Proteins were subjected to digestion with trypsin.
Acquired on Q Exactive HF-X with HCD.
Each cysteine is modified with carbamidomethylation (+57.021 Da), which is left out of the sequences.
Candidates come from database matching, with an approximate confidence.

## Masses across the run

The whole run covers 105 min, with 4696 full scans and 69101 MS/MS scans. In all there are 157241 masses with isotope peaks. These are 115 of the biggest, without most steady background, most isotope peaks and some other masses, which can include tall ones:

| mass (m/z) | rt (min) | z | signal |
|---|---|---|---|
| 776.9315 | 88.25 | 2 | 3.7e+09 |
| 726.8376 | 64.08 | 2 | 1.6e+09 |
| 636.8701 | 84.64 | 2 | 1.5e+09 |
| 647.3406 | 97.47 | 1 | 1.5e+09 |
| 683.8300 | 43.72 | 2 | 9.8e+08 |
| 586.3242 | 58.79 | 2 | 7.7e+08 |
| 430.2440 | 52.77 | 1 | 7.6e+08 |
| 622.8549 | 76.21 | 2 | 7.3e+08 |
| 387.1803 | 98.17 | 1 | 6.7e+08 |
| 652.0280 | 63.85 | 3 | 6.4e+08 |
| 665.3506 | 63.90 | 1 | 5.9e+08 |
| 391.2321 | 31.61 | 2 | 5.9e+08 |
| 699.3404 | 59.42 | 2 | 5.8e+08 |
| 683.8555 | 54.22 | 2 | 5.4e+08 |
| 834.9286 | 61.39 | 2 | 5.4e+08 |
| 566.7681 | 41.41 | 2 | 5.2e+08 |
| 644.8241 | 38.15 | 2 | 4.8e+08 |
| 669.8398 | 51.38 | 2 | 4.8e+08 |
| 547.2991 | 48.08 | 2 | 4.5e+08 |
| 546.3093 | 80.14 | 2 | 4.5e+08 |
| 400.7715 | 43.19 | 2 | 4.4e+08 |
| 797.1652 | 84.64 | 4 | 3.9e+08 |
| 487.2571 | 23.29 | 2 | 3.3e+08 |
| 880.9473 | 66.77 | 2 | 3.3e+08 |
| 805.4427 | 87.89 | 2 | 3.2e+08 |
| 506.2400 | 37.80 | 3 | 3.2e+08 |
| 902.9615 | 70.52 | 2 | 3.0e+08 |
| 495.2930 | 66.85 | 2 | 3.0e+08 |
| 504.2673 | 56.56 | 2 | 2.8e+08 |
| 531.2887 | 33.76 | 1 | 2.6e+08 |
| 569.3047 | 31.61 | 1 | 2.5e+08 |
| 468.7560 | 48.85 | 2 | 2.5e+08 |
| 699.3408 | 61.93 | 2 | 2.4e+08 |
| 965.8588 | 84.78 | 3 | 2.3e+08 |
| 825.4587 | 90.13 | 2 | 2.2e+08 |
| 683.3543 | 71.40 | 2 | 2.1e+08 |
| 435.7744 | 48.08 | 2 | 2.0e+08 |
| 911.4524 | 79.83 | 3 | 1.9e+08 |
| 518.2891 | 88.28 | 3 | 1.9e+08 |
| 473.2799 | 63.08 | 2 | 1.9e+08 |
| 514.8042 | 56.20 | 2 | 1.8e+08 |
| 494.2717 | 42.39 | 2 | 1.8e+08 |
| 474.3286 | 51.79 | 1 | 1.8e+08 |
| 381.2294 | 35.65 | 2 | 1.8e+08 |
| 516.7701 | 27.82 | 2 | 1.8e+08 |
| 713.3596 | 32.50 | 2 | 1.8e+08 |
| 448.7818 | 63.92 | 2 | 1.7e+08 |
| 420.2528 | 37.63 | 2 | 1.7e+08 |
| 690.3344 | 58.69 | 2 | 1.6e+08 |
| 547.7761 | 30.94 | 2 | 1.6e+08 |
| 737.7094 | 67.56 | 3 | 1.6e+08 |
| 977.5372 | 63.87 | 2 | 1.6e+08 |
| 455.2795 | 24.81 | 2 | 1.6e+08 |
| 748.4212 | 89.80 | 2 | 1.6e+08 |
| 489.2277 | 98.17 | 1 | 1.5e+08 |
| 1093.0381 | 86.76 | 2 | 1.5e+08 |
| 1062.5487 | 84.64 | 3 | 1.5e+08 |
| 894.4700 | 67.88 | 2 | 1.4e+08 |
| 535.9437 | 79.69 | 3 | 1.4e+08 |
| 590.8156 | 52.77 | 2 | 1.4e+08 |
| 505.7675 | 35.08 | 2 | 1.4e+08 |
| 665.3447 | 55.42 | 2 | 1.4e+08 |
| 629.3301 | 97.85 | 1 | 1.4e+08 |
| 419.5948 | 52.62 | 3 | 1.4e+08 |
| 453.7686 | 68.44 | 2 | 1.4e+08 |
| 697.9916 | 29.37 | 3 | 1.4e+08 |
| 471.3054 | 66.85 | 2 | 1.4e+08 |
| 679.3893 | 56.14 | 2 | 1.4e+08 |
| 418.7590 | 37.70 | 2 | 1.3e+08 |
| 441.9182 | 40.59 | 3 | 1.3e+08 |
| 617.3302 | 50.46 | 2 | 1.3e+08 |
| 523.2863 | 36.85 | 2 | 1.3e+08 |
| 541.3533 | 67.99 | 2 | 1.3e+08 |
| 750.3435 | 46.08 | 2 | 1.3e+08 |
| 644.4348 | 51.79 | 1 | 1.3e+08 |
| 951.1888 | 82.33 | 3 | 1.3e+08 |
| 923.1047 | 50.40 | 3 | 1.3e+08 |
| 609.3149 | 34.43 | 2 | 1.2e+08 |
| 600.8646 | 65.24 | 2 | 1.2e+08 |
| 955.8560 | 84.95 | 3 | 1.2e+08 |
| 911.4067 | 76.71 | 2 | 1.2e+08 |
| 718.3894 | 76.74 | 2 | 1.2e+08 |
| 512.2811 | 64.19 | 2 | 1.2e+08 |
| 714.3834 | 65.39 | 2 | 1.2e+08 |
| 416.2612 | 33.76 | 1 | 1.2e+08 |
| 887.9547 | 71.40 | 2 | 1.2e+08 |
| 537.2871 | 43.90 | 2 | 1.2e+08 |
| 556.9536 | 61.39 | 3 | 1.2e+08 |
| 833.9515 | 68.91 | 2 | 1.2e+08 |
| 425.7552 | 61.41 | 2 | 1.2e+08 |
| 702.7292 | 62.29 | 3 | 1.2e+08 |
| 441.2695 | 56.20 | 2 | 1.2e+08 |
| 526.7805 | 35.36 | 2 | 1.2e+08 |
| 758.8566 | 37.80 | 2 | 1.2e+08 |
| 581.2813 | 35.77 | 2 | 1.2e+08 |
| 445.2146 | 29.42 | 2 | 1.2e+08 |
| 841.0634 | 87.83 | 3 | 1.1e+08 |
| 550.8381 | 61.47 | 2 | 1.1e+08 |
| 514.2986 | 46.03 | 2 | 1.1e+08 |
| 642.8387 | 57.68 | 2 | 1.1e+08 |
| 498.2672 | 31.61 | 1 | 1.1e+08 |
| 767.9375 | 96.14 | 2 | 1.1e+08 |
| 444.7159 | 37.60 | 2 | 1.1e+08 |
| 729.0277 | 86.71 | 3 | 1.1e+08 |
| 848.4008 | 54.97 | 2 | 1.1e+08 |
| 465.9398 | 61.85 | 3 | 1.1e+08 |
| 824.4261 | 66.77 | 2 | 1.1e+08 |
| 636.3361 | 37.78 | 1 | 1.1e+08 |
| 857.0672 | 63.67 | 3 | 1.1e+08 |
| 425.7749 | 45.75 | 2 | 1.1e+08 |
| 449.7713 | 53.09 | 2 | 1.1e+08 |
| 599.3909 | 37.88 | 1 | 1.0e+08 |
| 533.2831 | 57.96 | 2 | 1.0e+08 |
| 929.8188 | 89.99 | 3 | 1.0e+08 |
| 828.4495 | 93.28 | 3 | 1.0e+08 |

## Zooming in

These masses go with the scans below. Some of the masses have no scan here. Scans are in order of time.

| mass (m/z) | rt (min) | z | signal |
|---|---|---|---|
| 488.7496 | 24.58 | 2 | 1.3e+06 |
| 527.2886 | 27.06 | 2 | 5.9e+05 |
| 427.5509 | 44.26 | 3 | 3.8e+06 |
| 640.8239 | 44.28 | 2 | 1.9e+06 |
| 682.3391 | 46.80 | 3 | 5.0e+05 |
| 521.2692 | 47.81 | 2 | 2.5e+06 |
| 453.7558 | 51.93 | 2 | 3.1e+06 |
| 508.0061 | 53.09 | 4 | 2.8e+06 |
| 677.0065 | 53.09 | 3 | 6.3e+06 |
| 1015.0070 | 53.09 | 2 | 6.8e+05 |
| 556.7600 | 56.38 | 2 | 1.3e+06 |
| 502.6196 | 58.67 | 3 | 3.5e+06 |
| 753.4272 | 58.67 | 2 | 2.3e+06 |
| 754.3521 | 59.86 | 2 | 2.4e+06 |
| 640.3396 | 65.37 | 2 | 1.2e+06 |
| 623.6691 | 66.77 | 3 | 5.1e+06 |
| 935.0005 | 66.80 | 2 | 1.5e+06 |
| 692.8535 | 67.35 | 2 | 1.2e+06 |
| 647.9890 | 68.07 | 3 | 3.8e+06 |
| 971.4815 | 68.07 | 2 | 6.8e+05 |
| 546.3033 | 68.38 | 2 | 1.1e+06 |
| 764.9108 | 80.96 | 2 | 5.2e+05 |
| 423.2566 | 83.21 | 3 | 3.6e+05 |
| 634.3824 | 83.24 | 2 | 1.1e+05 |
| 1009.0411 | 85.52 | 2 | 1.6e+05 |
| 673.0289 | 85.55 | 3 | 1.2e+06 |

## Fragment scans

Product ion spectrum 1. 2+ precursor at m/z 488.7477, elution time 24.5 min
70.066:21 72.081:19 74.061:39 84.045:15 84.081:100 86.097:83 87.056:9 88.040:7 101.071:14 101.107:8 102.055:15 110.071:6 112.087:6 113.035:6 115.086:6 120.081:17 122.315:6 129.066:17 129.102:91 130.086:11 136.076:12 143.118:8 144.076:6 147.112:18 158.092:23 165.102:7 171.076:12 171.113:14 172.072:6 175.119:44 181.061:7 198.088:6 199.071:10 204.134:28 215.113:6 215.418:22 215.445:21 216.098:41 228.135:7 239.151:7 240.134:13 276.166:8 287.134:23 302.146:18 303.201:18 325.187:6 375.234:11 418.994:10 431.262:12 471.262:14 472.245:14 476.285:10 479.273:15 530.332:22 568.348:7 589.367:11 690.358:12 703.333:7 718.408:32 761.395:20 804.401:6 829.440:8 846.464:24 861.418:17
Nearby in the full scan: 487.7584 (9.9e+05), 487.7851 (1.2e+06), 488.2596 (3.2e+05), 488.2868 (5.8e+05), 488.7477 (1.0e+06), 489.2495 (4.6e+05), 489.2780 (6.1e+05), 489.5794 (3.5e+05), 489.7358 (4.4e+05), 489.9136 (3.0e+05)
Best candidate: TNACVQVGK (prob. 99%)
Peaks accounted for: 72.081 imm(V) | 74.061 a1 | 84.045 imm(Q-NH3) | 84.081 imm(K-NH3) | 87.056 imm(N) | 101.071 imm(Q) | 101.107 imm(K) | 129.102 y1-H2O | 130.086 y1-NH3 | 147.112 y1 | 198.088 b2-H2O | 199.071 b2-NH3 | 204.134 y2 | 216.098 b2 | 287.134 b3 | 303.201 y3 | 431.262 y4 | 530.332 y5 | 690.358 y6 | 761.395 y7

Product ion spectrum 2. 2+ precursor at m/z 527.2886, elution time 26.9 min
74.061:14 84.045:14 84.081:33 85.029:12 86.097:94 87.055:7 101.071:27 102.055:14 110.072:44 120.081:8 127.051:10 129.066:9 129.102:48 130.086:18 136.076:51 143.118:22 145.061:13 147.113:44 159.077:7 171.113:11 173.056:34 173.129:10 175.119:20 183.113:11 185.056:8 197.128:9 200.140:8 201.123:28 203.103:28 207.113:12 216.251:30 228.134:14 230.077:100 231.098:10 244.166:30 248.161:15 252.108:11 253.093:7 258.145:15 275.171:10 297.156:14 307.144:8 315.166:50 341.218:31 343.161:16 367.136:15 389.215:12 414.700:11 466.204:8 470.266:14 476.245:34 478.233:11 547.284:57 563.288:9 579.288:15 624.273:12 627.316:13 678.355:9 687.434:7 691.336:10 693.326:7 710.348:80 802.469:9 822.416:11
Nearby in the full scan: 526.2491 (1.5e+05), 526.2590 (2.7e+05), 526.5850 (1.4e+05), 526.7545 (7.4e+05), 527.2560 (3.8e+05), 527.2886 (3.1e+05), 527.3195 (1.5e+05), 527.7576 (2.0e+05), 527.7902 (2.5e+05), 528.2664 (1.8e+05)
Best candidate: GGHDVLVQTK (prob. 99%)
Peaks accounted for: 74.061 imm(T) | 84.045 imm(Q-NH3) | 84.081 imm(K-NH3) | 86.097 imm(L/I) | 87.055 a2 | 101.071 imm(Q) | 110.072 imm(H) | 129.102 y1-H2O | 130.086 y1-NH3 | 147.113 y1 | 248.161 y2 | 252.108 b3 | 341.218 int(LVQ) | 367.136 b4 | 466.204 b5 | 470.266 y8^2 | 579.288 b6 | 678.355 b7 | 687.434 y6 | 802.469 y7

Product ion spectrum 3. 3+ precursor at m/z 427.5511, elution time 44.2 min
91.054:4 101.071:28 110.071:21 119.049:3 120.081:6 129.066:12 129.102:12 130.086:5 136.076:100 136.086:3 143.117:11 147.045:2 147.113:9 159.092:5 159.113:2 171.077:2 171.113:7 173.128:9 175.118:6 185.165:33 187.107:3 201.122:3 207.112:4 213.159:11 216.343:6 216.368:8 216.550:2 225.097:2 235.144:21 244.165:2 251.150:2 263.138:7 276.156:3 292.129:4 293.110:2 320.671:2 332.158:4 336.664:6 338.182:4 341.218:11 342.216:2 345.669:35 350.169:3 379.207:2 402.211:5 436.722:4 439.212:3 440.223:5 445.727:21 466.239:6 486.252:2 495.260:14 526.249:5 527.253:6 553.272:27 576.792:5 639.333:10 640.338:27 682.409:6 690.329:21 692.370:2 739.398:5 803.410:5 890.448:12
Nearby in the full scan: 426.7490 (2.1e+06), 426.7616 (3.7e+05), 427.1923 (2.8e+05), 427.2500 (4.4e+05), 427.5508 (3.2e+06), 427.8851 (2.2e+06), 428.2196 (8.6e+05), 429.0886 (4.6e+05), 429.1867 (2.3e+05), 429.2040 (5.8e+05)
Best candidate: GAYVSIHSSGFR (prob. 99%)
Peaks accounted for: 101.071 a2 | 110.071 imm(H) | 120.081 imm(F) | 129.066 b2 | 136.076 imm(Y) | 159.113 int(VS-CO) | 173.128 int(SI-CO) | 175.118 y1 | 187.107 int(VS) | 201.122 int(SI) | 225.097 int(HS) | 235.144 int(YV-CO) | 251.150 int(IH) | 263.138 int(YV) | 292.129 b3 | 332.158 int(YVS-H2O) | 336.664 y6-H2O^2 | 338.182 int(SIH) | 345.669 y6^2 | 350.169 int(YVS) | 379.207 y3 | 402.211 y7^2 | 436.722 y8-H2O^2 | 445.727 y8^2 | 466.239 y4 | 486.252 y9-H2O^2 | 495.260 y9^2 | 553.272 y5 | 576.792 y10^2 | 690.329 y6 | 803.410 y7 | 890.448 y8

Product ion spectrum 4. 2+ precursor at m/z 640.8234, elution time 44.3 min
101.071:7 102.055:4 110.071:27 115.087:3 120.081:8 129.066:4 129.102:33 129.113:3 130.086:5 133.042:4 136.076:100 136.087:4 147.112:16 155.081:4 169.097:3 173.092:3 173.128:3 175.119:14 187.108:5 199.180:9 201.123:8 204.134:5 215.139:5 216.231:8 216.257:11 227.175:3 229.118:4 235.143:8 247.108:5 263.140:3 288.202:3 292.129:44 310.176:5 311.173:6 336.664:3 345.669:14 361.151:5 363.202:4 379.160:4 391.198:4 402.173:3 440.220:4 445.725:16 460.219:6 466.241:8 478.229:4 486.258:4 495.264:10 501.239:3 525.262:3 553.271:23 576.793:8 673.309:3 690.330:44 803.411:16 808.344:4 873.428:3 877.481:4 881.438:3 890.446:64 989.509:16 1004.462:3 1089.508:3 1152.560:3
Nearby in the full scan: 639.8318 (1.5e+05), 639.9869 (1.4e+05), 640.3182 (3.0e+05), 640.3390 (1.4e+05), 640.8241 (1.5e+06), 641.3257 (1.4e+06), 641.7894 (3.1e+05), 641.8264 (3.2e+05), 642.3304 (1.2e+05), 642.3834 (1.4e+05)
The same neutral mass as scan 3, in a different charge state and at about the same time. Shared peaks include scan 3's y5, y6, y6^2, y7, y8, y8^2, y9^2 and y10^2.
Best candidate: GAYVSIHSSGFR (prob. 99%)
Peaks accounted for: 101.071 a2 | 110.071 imm(H) | 120.081 imm(F) | 129.066 b2 | 129.113 imm(R) | 136.076 imm(Y) | 169.097 int(VS-H2O) | 173.128 int(SI-CO) | 175.119 y1 | 187.108 int(VS) | 201.123 int(SI) | 235.143 int(YV-CO) | 263.140 int(YV) | 292.129 b3 | 336.664 y6-H2O^2 | 345.669 y6^2 | 363.202 a4 | 379.160 int(SSGF) | 391.198 b4 | 445.725 y8^2 | 460.219 b5-H2O | 466.241 y4 | 478.229 b5 | 486.258 y9-H2O^2 | 495.264 y9^2 | 553.271 y5 | 576.793 y10^2 | 673.309 y6-NH3 | 690.330 y6 | 803.411 y7 | 873.428 y8-NH3 | 890.446 y8 | 989.509 y9

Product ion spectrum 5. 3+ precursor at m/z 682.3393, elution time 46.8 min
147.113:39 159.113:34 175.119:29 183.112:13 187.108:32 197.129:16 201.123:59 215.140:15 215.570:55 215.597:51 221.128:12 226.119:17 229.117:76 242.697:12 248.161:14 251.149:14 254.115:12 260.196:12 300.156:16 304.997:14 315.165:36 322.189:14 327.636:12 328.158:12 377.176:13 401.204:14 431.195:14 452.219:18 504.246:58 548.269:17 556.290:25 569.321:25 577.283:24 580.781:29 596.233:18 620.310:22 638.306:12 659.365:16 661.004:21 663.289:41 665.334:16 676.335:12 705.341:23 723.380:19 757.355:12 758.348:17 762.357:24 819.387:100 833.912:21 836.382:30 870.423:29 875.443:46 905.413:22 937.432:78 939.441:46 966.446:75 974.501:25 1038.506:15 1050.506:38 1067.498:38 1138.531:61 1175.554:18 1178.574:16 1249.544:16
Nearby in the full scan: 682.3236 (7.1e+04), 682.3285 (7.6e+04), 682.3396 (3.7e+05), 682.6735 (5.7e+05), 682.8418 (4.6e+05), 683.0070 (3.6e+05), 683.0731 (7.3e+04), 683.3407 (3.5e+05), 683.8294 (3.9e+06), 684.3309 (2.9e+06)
Best candidate: ADKDNNVLHVTDTGIGM[+15.9949]TK (prob. 99%)
Peaks accounted for: 147.113 y1 | 215.597 b4^2 | 248.161 y2 | 315.165 b3 | 328.158 int(NNV) | 452.219 y4 | 504.246 b9^2 | 548.269 y5-NH3 | 620.310 y17^3 | 659.365 y7-CH4SO | 661.004 prec-CH4SO^3 | 676.335 prec-H2O^3 | 723.380 y7 | 757.355 b7 | 870.423 b8 | 875.443 y9-CH4SO | 939.441 y9 | 1038.506 y10 | 1175.554 y11

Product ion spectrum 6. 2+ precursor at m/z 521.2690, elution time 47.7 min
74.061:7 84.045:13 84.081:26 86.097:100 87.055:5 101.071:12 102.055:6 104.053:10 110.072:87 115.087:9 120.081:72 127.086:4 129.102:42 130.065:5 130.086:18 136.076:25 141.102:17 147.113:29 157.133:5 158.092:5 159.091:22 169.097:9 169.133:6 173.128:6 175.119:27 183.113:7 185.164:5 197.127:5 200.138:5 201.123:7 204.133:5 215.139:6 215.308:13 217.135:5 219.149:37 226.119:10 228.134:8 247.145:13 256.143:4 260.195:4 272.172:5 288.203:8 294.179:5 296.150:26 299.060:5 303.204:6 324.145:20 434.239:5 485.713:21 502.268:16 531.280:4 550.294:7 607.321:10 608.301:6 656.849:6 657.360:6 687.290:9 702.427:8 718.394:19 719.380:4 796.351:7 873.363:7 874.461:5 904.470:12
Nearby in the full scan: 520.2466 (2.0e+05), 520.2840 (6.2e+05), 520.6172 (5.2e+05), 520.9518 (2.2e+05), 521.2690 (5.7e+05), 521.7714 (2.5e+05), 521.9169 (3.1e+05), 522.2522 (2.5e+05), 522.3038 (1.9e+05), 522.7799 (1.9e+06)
Best candidate: HWGGGIMGVK (prob. 99%)
Peaks accounted for: 84.081 imm(K-NH3) | 86.097 imm(L/I) | 104.053 imm(M) | 110.072 imm(H) | 129.102 y1-H2O | 130.086 y1-NH3 | 147.113 y1 | 159.091 imm(W) | 228.134 int(GGI) | 296.150 a2 | 303.204 y3 | 324.145 b2 | 434.239 y4 | 608.301 b6 | 718.394 y8 | 796.351 b8 | 904.470 y9

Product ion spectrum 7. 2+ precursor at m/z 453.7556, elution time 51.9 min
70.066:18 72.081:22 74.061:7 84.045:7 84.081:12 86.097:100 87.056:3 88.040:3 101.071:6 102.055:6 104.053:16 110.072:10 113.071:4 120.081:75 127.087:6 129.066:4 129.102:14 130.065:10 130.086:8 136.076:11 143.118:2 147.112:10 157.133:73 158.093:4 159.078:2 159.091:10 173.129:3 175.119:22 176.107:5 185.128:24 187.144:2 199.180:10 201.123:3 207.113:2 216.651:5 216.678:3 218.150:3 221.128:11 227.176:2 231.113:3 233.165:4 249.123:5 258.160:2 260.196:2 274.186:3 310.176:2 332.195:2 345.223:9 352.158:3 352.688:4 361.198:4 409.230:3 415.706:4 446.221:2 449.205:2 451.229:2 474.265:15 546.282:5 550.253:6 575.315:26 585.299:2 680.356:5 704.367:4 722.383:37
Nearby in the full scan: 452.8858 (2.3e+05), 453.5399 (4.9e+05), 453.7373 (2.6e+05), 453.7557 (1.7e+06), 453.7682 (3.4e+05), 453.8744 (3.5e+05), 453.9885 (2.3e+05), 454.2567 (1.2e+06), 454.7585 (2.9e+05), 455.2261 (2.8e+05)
Best candidate: ALFTEAVR (prob. 99%)
Peaks accounted for: 72.081 imm(V) | 74.061 imm(T) | 84.045 imm(E-H2O) | 86.097 imm(L/I) | 102.055 imm(E) | 120.081 imm(F) | 157.133 a2 | 158.093 y1-NH3 | 175.119 y1 | 185.128 b2 | 221.128 int(FT-CO) | 231.113 int(FT-H2O) | 249.123 int(FT) | 274.186 y2 | 332.195 b3 | 345.223 y3 | 352.688 y6-H2O^2 | 409.230 y7-H2O^2 | 449.205 int(FTEA) | 474.265 y4 | 575.315 y5 | 704.367 y6-H2O | 722.383 y6

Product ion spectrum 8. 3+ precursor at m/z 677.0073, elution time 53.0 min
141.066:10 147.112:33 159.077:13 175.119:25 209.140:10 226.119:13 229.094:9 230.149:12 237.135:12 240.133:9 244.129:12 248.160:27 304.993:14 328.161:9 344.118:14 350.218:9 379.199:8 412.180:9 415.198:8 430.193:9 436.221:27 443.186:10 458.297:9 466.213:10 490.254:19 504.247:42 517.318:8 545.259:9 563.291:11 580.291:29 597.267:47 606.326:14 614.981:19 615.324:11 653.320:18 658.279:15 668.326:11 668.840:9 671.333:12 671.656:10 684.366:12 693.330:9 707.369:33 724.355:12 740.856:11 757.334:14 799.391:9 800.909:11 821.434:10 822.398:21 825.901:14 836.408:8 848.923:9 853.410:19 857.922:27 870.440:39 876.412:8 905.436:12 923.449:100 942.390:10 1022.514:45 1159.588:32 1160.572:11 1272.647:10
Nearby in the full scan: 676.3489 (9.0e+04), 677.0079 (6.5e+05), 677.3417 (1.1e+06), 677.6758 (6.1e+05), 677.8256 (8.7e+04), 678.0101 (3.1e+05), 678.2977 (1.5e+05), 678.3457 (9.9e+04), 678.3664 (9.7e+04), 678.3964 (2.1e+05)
Relative to scan 5, this peptide measures about 16.00 Da lighter. Recurring here: scan 5's b8, b9^2, y1 and y2. Moved by the same mass, divided by the ion's charge: scan 5's y4 to 436.221, y7 to 707.369, y9 to 923.449, y10 to 1022.514, y17^3 to 614.981.
Best candidate: ADKDNNVLHVTDTGIGMTK (prob. 99%)
Peaks accounted for: 147.112 y1 | 159.077 a2 | 209.140 int(HV-CO) | 229.094 int(NN) | 230.149 y2-H2O | 237.135 int(HV) | 244.129 int(DK) | 248.160 y2 | 328.161 int(NNV) | 344.118 int(DNN) | 350.218 int(VLH) | 379.199 y3 | 412.180 b4-H2O | 430.193 b4 | 436.221 y4 | 443.186 int(DNNV) | 504.247 b9^2 | 580.291 y11^2 | 606.326 y6 | 614.981 y17^3 | 653.320 y18^3 | 658.279 b6 | 671.333 prec-NH3^3 | 707.369 y7 | 740.856 b14^2 | 757.334 b7 | 822.398 y8 | 825.901 b16^2 | 848.923 y16-H2O^2 | 853.410 b8-NH3 | 857.922 y16^2 | 870.440 b8 | 905.436 y9-H2O | 923.449 y9 | 1022.514 y10 | 1159.588 y11 | 1272.647 y12

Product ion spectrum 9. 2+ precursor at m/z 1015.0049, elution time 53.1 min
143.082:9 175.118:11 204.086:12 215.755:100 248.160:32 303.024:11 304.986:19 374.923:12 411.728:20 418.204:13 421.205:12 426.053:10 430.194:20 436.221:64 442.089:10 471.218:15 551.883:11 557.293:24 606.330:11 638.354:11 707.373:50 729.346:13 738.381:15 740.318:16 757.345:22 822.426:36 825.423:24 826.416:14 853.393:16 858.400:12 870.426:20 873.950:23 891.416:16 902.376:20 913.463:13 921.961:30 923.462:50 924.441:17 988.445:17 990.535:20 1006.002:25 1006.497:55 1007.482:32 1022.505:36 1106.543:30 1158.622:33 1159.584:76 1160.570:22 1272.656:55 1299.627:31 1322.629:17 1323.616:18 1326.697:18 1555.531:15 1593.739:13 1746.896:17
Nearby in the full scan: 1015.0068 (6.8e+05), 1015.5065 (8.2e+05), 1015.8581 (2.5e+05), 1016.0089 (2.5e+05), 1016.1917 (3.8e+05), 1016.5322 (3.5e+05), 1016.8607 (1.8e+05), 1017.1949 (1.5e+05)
The same neutral mass as scan 8, at another charge and at about the same time. The peaks in common include that scan's y2, y4, y6, y7, y9, y10, y11 and y12.
Best candidate: ADKDNNVLHVTDTGIGMTK (prob. 99%)
Peaks accounted for: 248.160 y2 | 418.204 y4-H2O | 430.194 b4 | 436.221 y4 | 606.330 y6 | 707.373 y7 | 729.346 a7 | 740.318 b7-NH3 | 757.345 b7 | 853.393 b8-NH3 | 870.426 b8 | 891.416 b17^2 | 913.463 y17-NH3^2 | 921.961 y17^2 | 923.462 y9 | 1006.002 prec-H2O^2 | 1006.497 prec-NH3^2 | 1007.482 b9 | 1022.505 y10 | 1106.543 b10 | 1159.584 y11 | 1272.656 y12 | 1322.629 b12

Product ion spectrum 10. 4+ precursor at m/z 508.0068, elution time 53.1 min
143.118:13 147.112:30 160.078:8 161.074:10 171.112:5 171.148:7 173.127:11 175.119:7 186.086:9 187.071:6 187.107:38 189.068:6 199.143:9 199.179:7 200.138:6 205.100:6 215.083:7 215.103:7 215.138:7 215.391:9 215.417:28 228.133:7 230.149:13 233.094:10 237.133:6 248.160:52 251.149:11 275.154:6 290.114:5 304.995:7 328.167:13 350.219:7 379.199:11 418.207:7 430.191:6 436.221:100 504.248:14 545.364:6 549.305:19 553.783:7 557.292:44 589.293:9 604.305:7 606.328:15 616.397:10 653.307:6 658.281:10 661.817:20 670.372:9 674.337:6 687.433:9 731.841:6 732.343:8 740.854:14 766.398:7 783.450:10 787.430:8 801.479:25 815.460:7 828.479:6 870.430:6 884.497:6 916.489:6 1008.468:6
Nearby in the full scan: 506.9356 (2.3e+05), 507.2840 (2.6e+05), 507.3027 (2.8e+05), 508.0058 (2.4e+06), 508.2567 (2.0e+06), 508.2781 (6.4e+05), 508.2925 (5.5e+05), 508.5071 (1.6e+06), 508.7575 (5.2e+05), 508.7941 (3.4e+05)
The same neutral mass as scan 8, in a different charge state and at about the same time. The peaks in common include scan 8's b8, b9^2, b14^2, y1, y2, y3, y4 and y6.
Best candidate: ADKDNNVLHVTDTGIGMTK (prob. 99%)
Peaks accounted for: 143.118 int(GI-CO) | 147.112 y1 | 161.074 int(GM-CO) | 171.112 int(GI) | 187.071 b2 | 189.068 int(GM) | 205.100 int(MT-CO) | 215.083 int(MT-H2O) | 228.133 int(GIG) | 230.149 y2-H2O | 233.094 int(MT) | 237.133 int(HV) | 248.160 y2 | 251.149 int(LH) | 275.154 y5^2 | 290.114 int(GMT) | 350.219 int(VLH) | 379.199 y3 | 418.207 y4-H2O | 430.191 b4 | 436.221 y4 | 504.248 b9^2 | 549.305 y5 | 553.783 b10^2 | 604.305 b11^2 | 606.328 y6 | 653.307 b12-NH3^2 | 658.281 b6 | 661.817 b12^2 | 731.841 b14-H2O^2 | 732.343 b14-NH3^2 | 740.854 b14^2 | 870.430 b8

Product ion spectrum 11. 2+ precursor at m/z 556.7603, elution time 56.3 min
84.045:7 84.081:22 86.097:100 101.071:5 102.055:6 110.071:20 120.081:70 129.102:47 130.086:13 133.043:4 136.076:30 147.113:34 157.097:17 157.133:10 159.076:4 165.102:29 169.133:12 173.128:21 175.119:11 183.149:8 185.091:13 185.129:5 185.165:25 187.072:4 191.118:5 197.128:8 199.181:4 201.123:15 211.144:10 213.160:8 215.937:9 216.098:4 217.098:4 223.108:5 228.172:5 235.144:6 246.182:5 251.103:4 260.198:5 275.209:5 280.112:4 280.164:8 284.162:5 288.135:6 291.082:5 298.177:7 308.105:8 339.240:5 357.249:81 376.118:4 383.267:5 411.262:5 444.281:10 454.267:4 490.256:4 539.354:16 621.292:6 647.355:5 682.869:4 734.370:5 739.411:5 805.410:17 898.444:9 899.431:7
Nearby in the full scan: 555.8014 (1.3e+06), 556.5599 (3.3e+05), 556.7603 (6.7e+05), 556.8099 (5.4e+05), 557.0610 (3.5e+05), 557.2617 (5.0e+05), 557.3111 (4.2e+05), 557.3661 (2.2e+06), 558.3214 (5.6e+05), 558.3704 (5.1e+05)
Best candidate: FCAIMDEVK (prob. 99%)
Peaks accounted for: 84.045 imm(E-H2O) | 84.081 imm(K-NH3) | 86.097 imm(L/I) | 102.055 imm(E) | 120.081 imm(F) | 129.102 y1-H2O | 130.086 y1-NH3 | 133.043 imm(C(cam)) | 147.113 y1 | 228.172 y2-H2O | 246.182 y2 | 280.112 a2 | 308.105 b2 | 376.118 int(MDE) | 490.256 y4 | 621.292 y5 | 734.370 y6 | 805.410 y7

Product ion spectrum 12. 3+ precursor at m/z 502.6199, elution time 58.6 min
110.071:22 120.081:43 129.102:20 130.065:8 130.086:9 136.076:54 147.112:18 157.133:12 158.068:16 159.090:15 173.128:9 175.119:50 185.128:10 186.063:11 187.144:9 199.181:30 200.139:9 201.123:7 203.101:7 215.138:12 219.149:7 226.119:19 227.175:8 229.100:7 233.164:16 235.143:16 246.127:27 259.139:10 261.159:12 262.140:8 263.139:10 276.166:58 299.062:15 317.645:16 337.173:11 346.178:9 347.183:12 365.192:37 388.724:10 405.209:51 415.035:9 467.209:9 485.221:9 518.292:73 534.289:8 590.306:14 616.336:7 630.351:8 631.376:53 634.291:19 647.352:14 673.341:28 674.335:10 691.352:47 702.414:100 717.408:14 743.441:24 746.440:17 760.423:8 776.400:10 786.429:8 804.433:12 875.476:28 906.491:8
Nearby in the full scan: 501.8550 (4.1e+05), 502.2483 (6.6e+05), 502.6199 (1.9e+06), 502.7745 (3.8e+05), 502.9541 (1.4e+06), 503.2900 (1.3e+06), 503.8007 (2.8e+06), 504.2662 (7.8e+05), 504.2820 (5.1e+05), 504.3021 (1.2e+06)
Best candidate: NLHPQTIALIETR (prob. 99%)
Peaks accounted for: 110.071 imm(H) | 157.133 int(IA-CO) | 175.119 y1 | 185.128 int(IA) | 187.144 int(TI-CO) | 199.181 int(LI-CO) | 200.139 a2 | 215.138 int(TI) | 226.119 int(PQ) | 227.175 int(LI) | 259.139 y2-NH3 | 276.166 y2 | 337.173 b6-H2O^2 | 346.178 b6^2 | 347.183 b3-H2O | 365.192 b3 | 405.209 y3 | 518.292 y4 | 590.306 b5 | 631.376 y5 | 673.341 b6-H2O | 691.352 b6 | 702.414 y6 | 786.429 b7-H2O | 804.433 b7 | 875.476 b8

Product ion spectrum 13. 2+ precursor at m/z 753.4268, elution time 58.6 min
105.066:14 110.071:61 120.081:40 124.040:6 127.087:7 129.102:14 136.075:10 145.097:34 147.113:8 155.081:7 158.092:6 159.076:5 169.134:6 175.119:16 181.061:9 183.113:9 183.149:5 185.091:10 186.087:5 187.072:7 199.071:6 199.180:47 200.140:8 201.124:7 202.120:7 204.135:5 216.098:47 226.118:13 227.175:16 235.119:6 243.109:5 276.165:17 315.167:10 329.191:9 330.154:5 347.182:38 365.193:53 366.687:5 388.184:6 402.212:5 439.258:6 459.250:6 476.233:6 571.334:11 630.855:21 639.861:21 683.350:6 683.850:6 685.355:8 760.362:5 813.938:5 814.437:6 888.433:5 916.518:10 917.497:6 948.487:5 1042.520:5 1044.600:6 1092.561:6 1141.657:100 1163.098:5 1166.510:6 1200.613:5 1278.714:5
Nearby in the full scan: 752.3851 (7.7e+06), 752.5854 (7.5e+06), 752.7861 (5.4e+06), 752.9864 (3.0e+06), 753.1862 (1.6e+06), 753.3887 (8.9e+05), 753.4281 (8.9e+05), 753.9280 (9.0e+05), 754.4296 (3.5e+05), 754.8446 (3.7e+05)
The same neutral mass as scan 12, in a different charge state and at about the same time. Shared peaks include that scan's b3, y1 and y2.
Best candidate: NLHPQTIALIETR (prob. 90%)
Peaks accounted for: 110.071 imm(H) | 158.092 y1-NH3 | 175.119 y1 | 199.180 int(LI-CO) | 200.140 a2 | 226.118 int(PQ) | 227.175 int(LI) | 235.119 int(HP) | 276.165 y2 | 347.182 b3-H2O | 365.193 b3 | 388.184 y3-NH3 | 571.334 y10^2 | 630.855 y11-H2O^2 | 639.861 y11^2 | 1044.600 y9 | 1141.657 y10 | 1278.714 y11

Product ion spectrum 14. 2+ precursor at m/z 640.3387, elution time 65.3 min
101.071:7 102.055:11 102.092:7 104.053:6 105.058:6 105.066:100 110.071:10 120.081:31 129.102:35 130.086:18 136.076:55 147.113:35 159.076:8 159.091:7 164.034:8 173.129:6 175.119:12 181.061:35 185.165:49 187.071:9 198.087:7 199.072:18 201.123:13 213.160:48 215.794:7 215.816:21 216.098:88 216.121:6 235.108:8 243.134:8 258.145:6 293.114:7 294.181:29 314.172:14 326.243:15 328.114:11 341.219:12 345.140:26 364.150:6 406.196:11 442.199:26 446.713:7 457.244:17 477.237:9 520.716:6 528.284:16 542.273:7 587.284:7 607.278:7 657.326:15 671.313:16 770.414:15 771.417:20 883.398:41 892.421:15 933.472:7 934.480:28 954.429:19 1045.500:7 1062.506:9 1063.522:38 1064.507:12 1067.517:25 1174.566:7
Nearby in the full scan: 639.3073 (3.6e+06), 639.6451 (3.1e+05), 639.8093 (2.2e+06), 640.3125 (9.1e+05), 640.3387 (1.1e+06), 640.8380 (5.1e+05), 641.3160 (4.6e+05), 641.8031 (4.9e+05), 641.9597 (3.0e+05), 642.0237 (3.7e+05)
Best candidate: LVIAPDEGFYR (prob. 99%)
Peaks accounted for: 102.055 imm(E) | 120.081 imm(F) | 136.076 imm(Y) | 175.119 y1 | 185.165 a2 | 213.160 b2 | 326.243 b3 | 442.199 y7^2 | 542.273 y4 | 671.313 y5 | 883.398 y7 | 954.429 y8 | 1067.517 y9

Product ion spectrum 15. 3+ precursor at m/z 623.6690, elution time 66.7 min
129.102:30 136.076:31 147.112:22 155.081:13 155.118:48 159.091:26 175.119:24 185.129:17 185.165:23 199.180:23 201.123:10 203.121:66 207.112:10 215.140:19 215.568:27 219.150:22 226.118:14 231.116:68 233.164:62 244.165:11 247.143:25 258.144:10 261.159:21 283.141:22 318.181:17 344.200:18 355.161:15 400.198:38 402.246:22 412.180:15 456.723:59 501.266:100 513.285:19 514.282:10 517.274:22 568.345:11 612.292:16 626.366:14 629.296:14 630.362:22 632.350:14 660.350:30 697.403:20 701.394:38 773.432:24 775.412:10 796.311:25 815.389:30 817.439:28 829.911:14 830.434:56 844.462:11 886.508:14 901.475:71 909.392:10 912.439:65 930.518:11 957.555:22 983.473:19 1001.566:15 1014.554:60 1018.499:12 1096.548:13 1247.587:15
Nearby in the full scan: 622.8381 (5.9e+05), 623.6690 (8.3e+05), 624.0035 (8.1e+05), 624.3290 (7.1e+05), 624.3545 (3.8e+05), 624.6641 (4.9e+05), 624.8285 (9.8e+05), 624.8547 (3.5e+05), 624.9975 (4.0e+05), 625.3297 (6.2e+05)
Best candidate: FIVYHILAPGQEPGAEK (prob. 99%)
Peaks accounted for: 129.102 y1-H2O | 136.076 imm(Y) | 147.112 y1 | 226.118 int(APG) | 233.164 a2 | 258.144 y2-H2O | 261.159 b2 | 283.141 int(PGQ) | 355.161 int(QEP) | 400.198 int(VYH) | 412.180 int(PGQE) | 456.723 y9^2 | 501.266 y5 | 612.292 y6-H2O | 632.350 a5 | 660.350 b5 | 773.432 b6 | 815.389 y8 | 886.508 b7 | 912.439 y9 | 957.555 b8 | 983.473 y10 | 1096.548 y11

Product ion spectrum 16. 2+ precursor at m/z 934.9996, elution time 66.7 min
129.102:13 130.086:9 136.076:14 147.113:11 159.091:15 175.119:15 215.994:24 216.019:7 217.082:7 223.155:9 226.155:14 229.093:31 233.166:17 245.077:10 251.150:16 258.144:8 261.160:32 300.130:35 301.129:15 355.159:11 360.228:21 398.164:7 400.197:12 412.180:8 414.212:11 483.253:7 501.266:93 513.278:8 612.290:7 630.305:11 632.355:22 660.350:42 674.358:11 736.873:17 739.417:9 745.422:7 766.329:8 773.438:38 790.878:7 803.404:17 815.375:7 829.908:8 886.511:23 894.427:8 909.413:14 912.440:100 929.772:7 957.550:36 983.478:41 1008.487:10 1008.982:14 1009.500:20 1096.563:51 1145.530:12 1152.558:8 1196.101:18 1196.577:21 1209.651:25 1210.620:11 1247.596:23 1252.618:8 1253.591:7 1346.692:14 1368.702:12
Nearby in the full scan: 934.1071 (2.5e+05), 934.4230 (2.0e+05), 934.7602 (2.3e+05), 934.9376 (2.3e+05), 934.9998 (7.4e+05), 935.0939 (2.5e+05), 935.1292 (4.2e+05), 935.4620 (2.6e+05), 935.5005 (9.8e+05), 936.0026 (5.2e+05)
The same neutral mass as scan 15, at another charge and at about the same time. The peaks in common include scan 15's b6, b7, b8, y1, y5, y9, y10 and y11.
Best candidate: FIVYHILAPGQEPGAEK (prob. 99%)
Peaks accounted for: 129.102 y1-H2O | 130.086 y1-NH3 | 136.076 imm(Y) | 147.113 y1 | 223.155 int(HI-CO) | 233.166 a2 | 251.150 int(HI) | 258.144 y2-H2O | 261.160 b2 | 301.129 int(YH) | 355.159 int(QEP) | 360.228 b3 | 400.197 int(VYH) | 412.180 int(PGQE) | 414.212 int(YHI) | 483.253 y5-H2O | 501.266 y5 | 513.278 int(IVYH) | 612.290 y6-H2O | 630.305 y6 | 632.355 a5 | 660.350 b5 | 773.438 b6 | 886.511 b7 | 894.427 y9-H2O | 912.440 y9 | 957.550 b8 | 983.478 y10 | 1096.563 y11 | 1209.651 y12 | 1346.692 y13

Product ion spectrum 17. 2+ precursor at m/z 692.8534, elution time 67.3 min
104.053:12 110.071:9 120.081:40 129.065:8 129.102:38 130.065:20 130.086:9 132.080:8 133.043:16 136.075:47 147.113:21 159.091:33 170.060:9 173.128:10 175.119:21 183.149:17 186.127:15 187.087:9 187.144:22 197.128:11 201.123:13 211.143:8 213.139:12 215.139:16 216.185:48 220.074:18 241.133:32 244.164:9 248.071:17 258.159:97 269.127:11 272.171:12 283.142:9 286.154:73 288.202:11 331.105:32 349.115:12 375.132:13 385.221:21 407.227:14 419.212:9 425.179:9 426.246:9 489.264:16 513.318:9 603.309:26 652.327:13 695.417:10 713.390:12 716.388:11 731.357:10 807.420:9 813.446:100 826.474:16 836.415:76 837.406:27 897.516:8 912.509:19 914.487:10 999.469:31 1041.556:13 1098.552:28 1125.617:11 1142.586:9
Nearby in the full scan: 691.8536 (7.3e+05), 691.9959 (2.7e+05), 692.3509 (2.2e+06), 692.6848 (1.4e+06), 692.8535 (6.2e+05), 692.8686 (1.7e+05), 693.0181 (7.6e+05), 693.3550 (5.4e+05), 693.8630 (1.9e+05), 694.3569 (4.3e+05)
Best candidate: WVVYPSYGIGDK at M+1 (prob. 99%)
Peaks accounted for: 129.102 y1-H2O | 130.086 y1-NH3 | 136.075 imm(Y) | 147.113 y1 | 159.091 imm(W) | 258.159 a2 | 286.154 b2 | 385.221 b3 | 489.264 y5 | 652.327 y6 | 836.415 y8 | 999.469 y9 | 1098.552 y10

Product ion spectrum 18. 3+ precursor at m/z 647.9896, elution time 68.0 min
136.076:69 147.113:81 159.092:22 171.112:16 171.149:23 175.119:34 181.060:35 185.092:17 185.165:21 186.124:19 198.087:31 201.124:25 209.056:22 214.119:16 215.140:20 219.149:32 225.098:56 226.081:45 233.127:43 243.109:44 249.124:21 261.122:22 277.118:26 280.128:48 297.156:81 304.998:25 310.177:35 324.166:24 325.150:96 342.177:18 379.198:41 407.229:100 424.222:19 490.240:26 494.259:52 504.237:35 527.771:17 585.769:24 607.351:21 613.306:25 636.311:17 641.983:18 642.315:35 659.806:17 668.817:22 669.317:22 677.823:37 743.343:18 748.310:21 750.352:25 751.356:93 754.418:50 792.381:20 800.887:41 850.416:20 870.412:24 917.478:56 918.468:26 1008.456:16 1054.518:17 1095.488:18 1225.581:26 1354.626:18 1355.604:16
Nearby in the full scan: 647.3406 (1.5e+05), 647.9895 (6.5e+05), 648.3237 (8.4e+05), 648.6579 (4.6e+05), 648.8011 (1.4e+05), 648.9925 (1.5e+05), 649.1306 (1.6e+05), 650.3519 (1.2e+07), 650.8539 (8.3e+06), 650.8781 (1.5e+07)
Best candidate: QNVVFEGNHYFLSPYK (prob. 99%)
Peaks accounted for: 136.076 imm(Y) | 147.113 y1 | 185.092 int(SP) | 186.124 int(NV-CO) | 201.124 int(LS) | 214.119 int(NV) | 225.098 b2-H2O | 226.081 b2-NH3 | 233.127 int(PY-CO) | 243.109 b2 | 249.124 int(FE-CO) | 261.122 int(PY) | 277.118 int(FE) | 310.177 y2 | 324.166 b3-H2O | 325.150 b3-NH3 | 342.177 b3 | 407.229 y3 | 424.222 b4-NH3 | 494.259 y4 | 504.237 b9-H2O^2 | 527.771 y8^2 | 585.769 b10-H2O^2 | 607.351 y5 | 613.306 y10^2 | 641.983 prec-H2O^3 | 642.315 prec-NH3^3 | 659.806 b11-NH3^2 | 668.817 y11-H2O^2 | 669.317 y11-NH3^2 | 677.823 y11^2 | 751.356 y12^2 | 754.418 y6 | 792.381 y13-NH3^2 | 800.887 y13^2 | 850.416 y14^2 | 870.412 b8-H2O | 917.478 y7 | 1008.456 b9-NH3 | 1054.518 y8 | 1225.581 y10 | 1354.626 y11

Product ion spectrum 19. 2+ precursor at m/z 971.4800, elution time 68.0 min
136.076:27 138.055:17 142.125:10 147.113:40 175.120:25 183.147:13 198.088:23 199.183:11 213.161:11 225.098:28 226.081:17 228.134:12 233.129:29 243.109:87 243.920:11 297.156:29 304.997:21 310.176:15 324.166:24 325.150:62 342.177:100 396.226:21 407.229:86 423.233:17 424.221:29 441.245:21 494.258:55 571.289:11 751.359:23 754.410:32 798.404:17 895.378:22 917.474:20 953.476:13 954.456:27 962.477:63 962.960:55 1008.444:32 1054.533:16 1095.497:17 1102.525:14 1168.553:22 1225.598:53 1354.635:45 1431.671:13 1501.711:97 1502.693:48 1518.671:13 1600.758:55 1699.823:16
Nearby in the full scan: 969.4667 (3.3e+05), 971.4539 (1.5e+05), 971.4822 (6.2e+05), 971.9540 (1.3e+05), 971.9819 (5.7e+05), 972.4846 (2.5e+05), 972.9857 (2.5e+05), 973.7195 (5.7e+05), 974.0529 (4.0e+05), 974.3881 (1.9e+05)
The same neutral mass as scan 18, at another charge and at about the same time. Shared peaks include that scan's y3, y4, y6, y7, y8, y10, y11 and y12^2.
Best candidate: QNVVFEGNHYFLSPYK (prob. 99%)
Peaks accounted for: 136.076 imm(Y) | 147.113 y1 | 225.098 b2-H2O | 226.081 b2-NH3 | 243.109 b2 | 310.176 y2 | 324.166 b3-H2O | 325.150 b3-NH3 | 342.177 b3 | 407.229 y3 | 423.233 b4-H2O | 424.221 b4-NH3 | 441.245 b4 | 494.258 y4 | 571.289 b5-NH3 | 751.359 y12^2 | 754.410 y6 | 917.474 y7 | 962.477 prec-H2O^2 | 962.960 prec-NH3^2 | 1008.444 b9-NH3 | 1054.533 y8 | 1225.598 y10 | 1354.635 y11 | 1431.671 b12-NH3 | 1501.711 y12 | 1600.758 y13

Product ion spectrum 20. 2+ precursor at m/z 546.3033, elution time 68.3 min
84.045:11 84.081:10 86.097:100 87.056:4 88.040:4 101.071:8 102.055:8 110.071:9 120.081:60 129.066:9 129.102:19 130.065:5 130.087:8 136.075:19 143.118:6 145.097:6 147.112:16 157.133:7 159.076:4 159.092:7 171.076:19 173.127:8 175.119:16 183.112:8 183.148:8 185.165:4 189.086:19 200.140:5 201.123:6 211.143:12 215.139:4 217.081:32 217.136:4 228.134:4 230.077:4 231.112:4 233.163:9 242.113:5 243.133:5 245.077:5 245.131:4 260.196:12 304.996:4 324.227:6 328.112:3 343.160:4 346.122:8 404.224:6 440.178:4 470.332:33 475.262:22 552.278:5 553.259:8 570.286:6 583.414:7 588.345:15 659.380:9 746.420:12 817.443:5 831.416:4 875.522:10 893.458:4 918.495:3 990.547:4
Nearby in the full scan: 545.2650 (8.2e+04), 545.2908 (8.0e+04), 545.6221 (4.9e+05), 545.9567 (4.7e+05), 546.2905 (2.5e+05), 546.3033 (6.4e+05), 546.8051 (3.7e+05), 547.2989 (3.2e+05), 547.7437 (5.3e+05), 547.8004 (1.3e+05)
Best candidate: TDEYLPILK (prob. 99%)
Peaks accounted for: 84.045 imm(E-H2O) | 84.081 imm(K-NH3) | 86.097 imm(L/I) | 88.040 imm(D) | 102.055 imm(E) | 129.102 y1-H2O | 130.087 y1-NH3 | 136.075 imm(Y) | 147.112 y1 | 189.086 a2 | 217.081 b2 | 260.196 y2 | 324.227 int(LPI) | 328.112 b3-H2O | 346.122 b3 | 470.332 y4 | 583.414 y5 | 875.522 y7 | 990.547 y8
Probable second peptide in the scan: QVDNLFTASAIAQTR (3+, m/z 545.62): 175.119 y1 | 228.134 b2 | 343.160 b3 | 404.224 y3 | 475.262 y4 | 570.286 b5 | 588.345 y5 | 659.380 y6 | 918.495 y9

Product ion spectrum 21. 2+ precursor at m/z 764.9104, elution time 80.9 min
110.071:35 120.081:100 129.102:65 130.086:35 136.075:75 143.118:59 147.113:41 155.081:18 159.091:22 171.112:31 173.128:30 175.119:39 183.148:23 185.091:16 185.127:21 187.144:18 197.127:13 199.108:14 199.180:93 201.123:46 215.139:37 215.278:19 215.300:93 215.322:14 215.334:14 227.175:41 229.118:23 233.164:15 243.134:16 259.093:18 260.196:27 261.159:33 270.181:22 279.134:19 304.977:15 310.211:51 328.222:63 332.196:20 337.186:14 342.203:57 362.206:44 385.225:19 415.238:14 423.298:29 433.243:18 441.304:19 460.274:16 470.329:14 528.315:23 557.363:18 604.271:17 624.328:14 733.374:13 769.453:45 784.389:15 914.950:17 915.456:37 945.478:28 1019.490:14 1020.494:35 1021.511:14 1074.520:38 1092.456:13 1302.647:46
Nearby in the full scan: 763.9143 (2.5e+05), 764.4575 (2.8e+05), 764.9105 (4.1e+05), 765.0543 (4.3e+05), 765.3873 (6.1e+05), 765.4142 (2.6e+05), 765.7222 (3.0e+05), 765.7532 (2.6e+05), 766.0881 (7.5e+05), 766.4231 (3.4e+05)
Best candidate: ILDLEEDLQAEIK (prob. 95%)
Peaks accounted for: 129.102 y1-H2O | 130.086 y1-NH3 | 147.113 y1 | 199.180 a2 | 227.175 b2 | 260.196 y2 | 342.203 b3 | 460.274 y4 | 945.478 y8 | 1074.520 y9 | 1302.647 y11

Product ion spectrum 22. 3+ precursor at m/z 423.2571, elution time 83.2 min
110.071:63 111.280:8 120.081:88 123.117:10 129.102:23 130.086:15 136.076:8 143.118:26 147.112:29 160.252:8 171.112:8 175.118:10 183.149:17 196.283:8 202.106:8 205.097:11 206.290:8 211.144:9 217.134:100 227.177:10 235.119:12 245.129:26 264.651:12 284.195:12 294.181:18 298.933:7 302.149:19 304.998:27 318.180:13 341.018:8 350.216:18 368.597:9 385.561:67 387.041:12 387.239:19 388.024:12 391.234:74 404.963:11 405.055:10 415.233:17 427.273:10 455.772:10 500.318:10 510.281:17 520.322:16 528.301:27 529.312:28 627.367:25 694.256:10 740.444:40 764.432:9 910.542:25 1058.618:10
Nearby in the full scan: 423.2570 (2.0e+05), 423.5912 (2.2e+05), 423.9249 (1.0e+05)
Best candidate: LPFGILVHPFK (prob. 99%)
Peaks accounted for: 110.071 imm(H) | 120.081 imm(F) | 129.102 y1-H2O | 130.086 y1-NH3 | 143.118 int(GI-CO) | 147.112 y1 | 171.112 int(GI) | 183.149 a2 | 205.097 int(FG) | 211.144 b2 | 217.134 int(PF-CO) | 227.177 int(IL) | 235.119 int(HP) | 245.129 int(PF) | 264.651 y4^2 | 284.195 int(GIL) | 294.181 y2 | 302.149 int(PFG) | 318.180 int(FGI) | 350.216 int(LVH) | 385.561 y10^3 | 387.239 a4 | 391.234 y3 | 415.233 b4 | 427.273 y7^2 | 455.772 y8^2 | 510.281 y4-H2O | 529.312 y9^2 | 627.367 y5 | 740.444 y6 | 910.542 y8

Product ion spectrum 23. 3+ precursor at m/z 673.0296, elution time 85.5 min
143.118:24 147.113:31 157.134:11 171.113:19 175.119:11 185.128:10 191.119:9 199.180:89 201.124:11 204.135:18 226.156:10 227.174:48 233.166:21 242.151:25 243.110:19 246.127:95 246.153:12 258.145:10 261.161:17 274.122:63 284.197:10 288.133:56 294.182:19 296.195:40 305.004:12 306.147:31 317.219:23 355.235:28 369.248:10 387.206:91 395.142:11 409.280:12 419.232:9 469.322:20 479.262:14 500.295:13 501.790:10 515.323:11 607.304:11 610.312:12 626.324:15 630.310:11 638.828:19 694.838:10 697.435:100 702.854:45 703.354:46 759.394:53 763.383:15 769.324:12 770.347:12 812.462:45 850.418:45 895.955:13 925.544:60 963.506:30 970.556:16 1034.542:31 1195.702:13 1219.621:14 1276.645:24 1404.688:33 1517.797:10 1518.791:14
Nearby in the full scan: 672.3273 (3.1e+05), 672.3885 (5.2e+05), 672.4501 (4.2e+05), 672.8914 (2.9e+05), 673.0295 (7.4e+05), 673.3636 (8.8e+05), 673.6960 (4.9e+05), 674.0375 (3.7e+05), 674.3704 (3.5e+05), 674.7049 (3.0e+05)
Best candidate: ILCIIGAGGQALSHFNAFK (prob. 99%)
Peaks accounted for: 143.118 int(IG-CO) | 147.113 y1 | 157.134 int(AL-CO) | 171.113 int(IG) | 185.128 int(AL) | 199.180 a2 | 201.124 int(LS) | 227.174 b2 | 242.151 int(IGA) | 243.110 int(GGQ) | 246.127 int(LC-CO) | 274.122 int(LC) | 284.197 int(IIG) | 294.182 y2 | 355.235 int(IIGA) | 387.206 b3 | 479.262 y4 | 500.295 b4 | 610.312 y11^2 | 626.324 y5 | 630.310 y12-NH3^2 | 638.828 y12^2 | 702.854 y14^2 | 703.354 y14^2 M+1 | 759.394 y15^2 | 763.383 y6 | 850.418 y7 | 895.955 y17^2 | 963.506 y8 | 1034.542 y9 | 1219.621 y11 | 1276.645 y12 | 1404.688 y14 | 1517.797 y15 | 1518.791 y15 M+1

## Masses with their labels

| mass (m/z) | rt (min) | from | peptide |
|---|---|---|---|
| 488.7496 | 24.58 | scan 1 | TNACVQVGK |
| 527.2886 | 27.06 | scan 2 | GGHDVLVQTK |
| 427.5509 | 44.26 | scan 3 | GAYVSIHSSGFR |
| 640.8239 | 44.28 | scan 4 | GAYVSIHSSGFR |
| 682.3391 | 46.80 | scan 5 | ADKDNNVLHVTDTGIGM[+15.9949]TK |
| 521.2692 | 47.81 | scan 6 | HWGGGIMGVK |
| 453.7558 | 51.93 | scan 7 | ALFTEAVR |
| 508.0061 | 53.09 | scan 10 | ADKDNNVLHVTDTGIGMTK |
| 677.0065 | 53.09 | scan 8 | ADKDNNVLHVTDTGIGMTK |
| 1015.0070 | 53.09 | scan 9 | ADKDNNVLHVTDTGIGMTK |
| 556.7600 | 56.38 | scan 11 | FCAIMDEVK |
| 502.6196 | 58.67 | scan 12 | NLHPQTIALIETR |
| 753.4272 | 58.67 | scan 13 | NLHPQTIALIETR |
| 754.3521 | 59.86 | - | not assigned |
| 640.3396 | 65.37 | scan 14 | LVIAPDEGFYR |
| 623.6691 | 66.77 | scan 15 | FIVYHILAPGQEPGAEK |
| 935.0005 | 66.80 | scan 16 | FIVYHILAPGQEPGAEK |
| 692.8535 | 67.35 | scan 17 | WVVYPSYGIGDK at M+1 |
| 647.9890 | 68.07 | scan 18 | QNVVFEGNHYFLSPYK |
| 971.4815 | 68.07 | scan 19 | QNVVFEGNHYFLSPYK |
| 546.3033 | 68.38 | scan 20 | TDEYLPILK |
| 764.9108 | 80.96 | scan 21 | ILDLEEDLQAEIK |
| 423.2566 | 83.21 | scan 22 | LPFGILVHPFK |
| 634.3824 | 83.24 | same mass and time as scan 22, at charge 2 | LPFGILVHPFK |
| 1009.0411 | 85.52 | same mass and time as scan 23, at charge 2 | ILCIIGAGGQALSHFNAFK |
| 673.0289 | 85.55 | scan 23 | ILCIIGAGGQALSHFNAFK |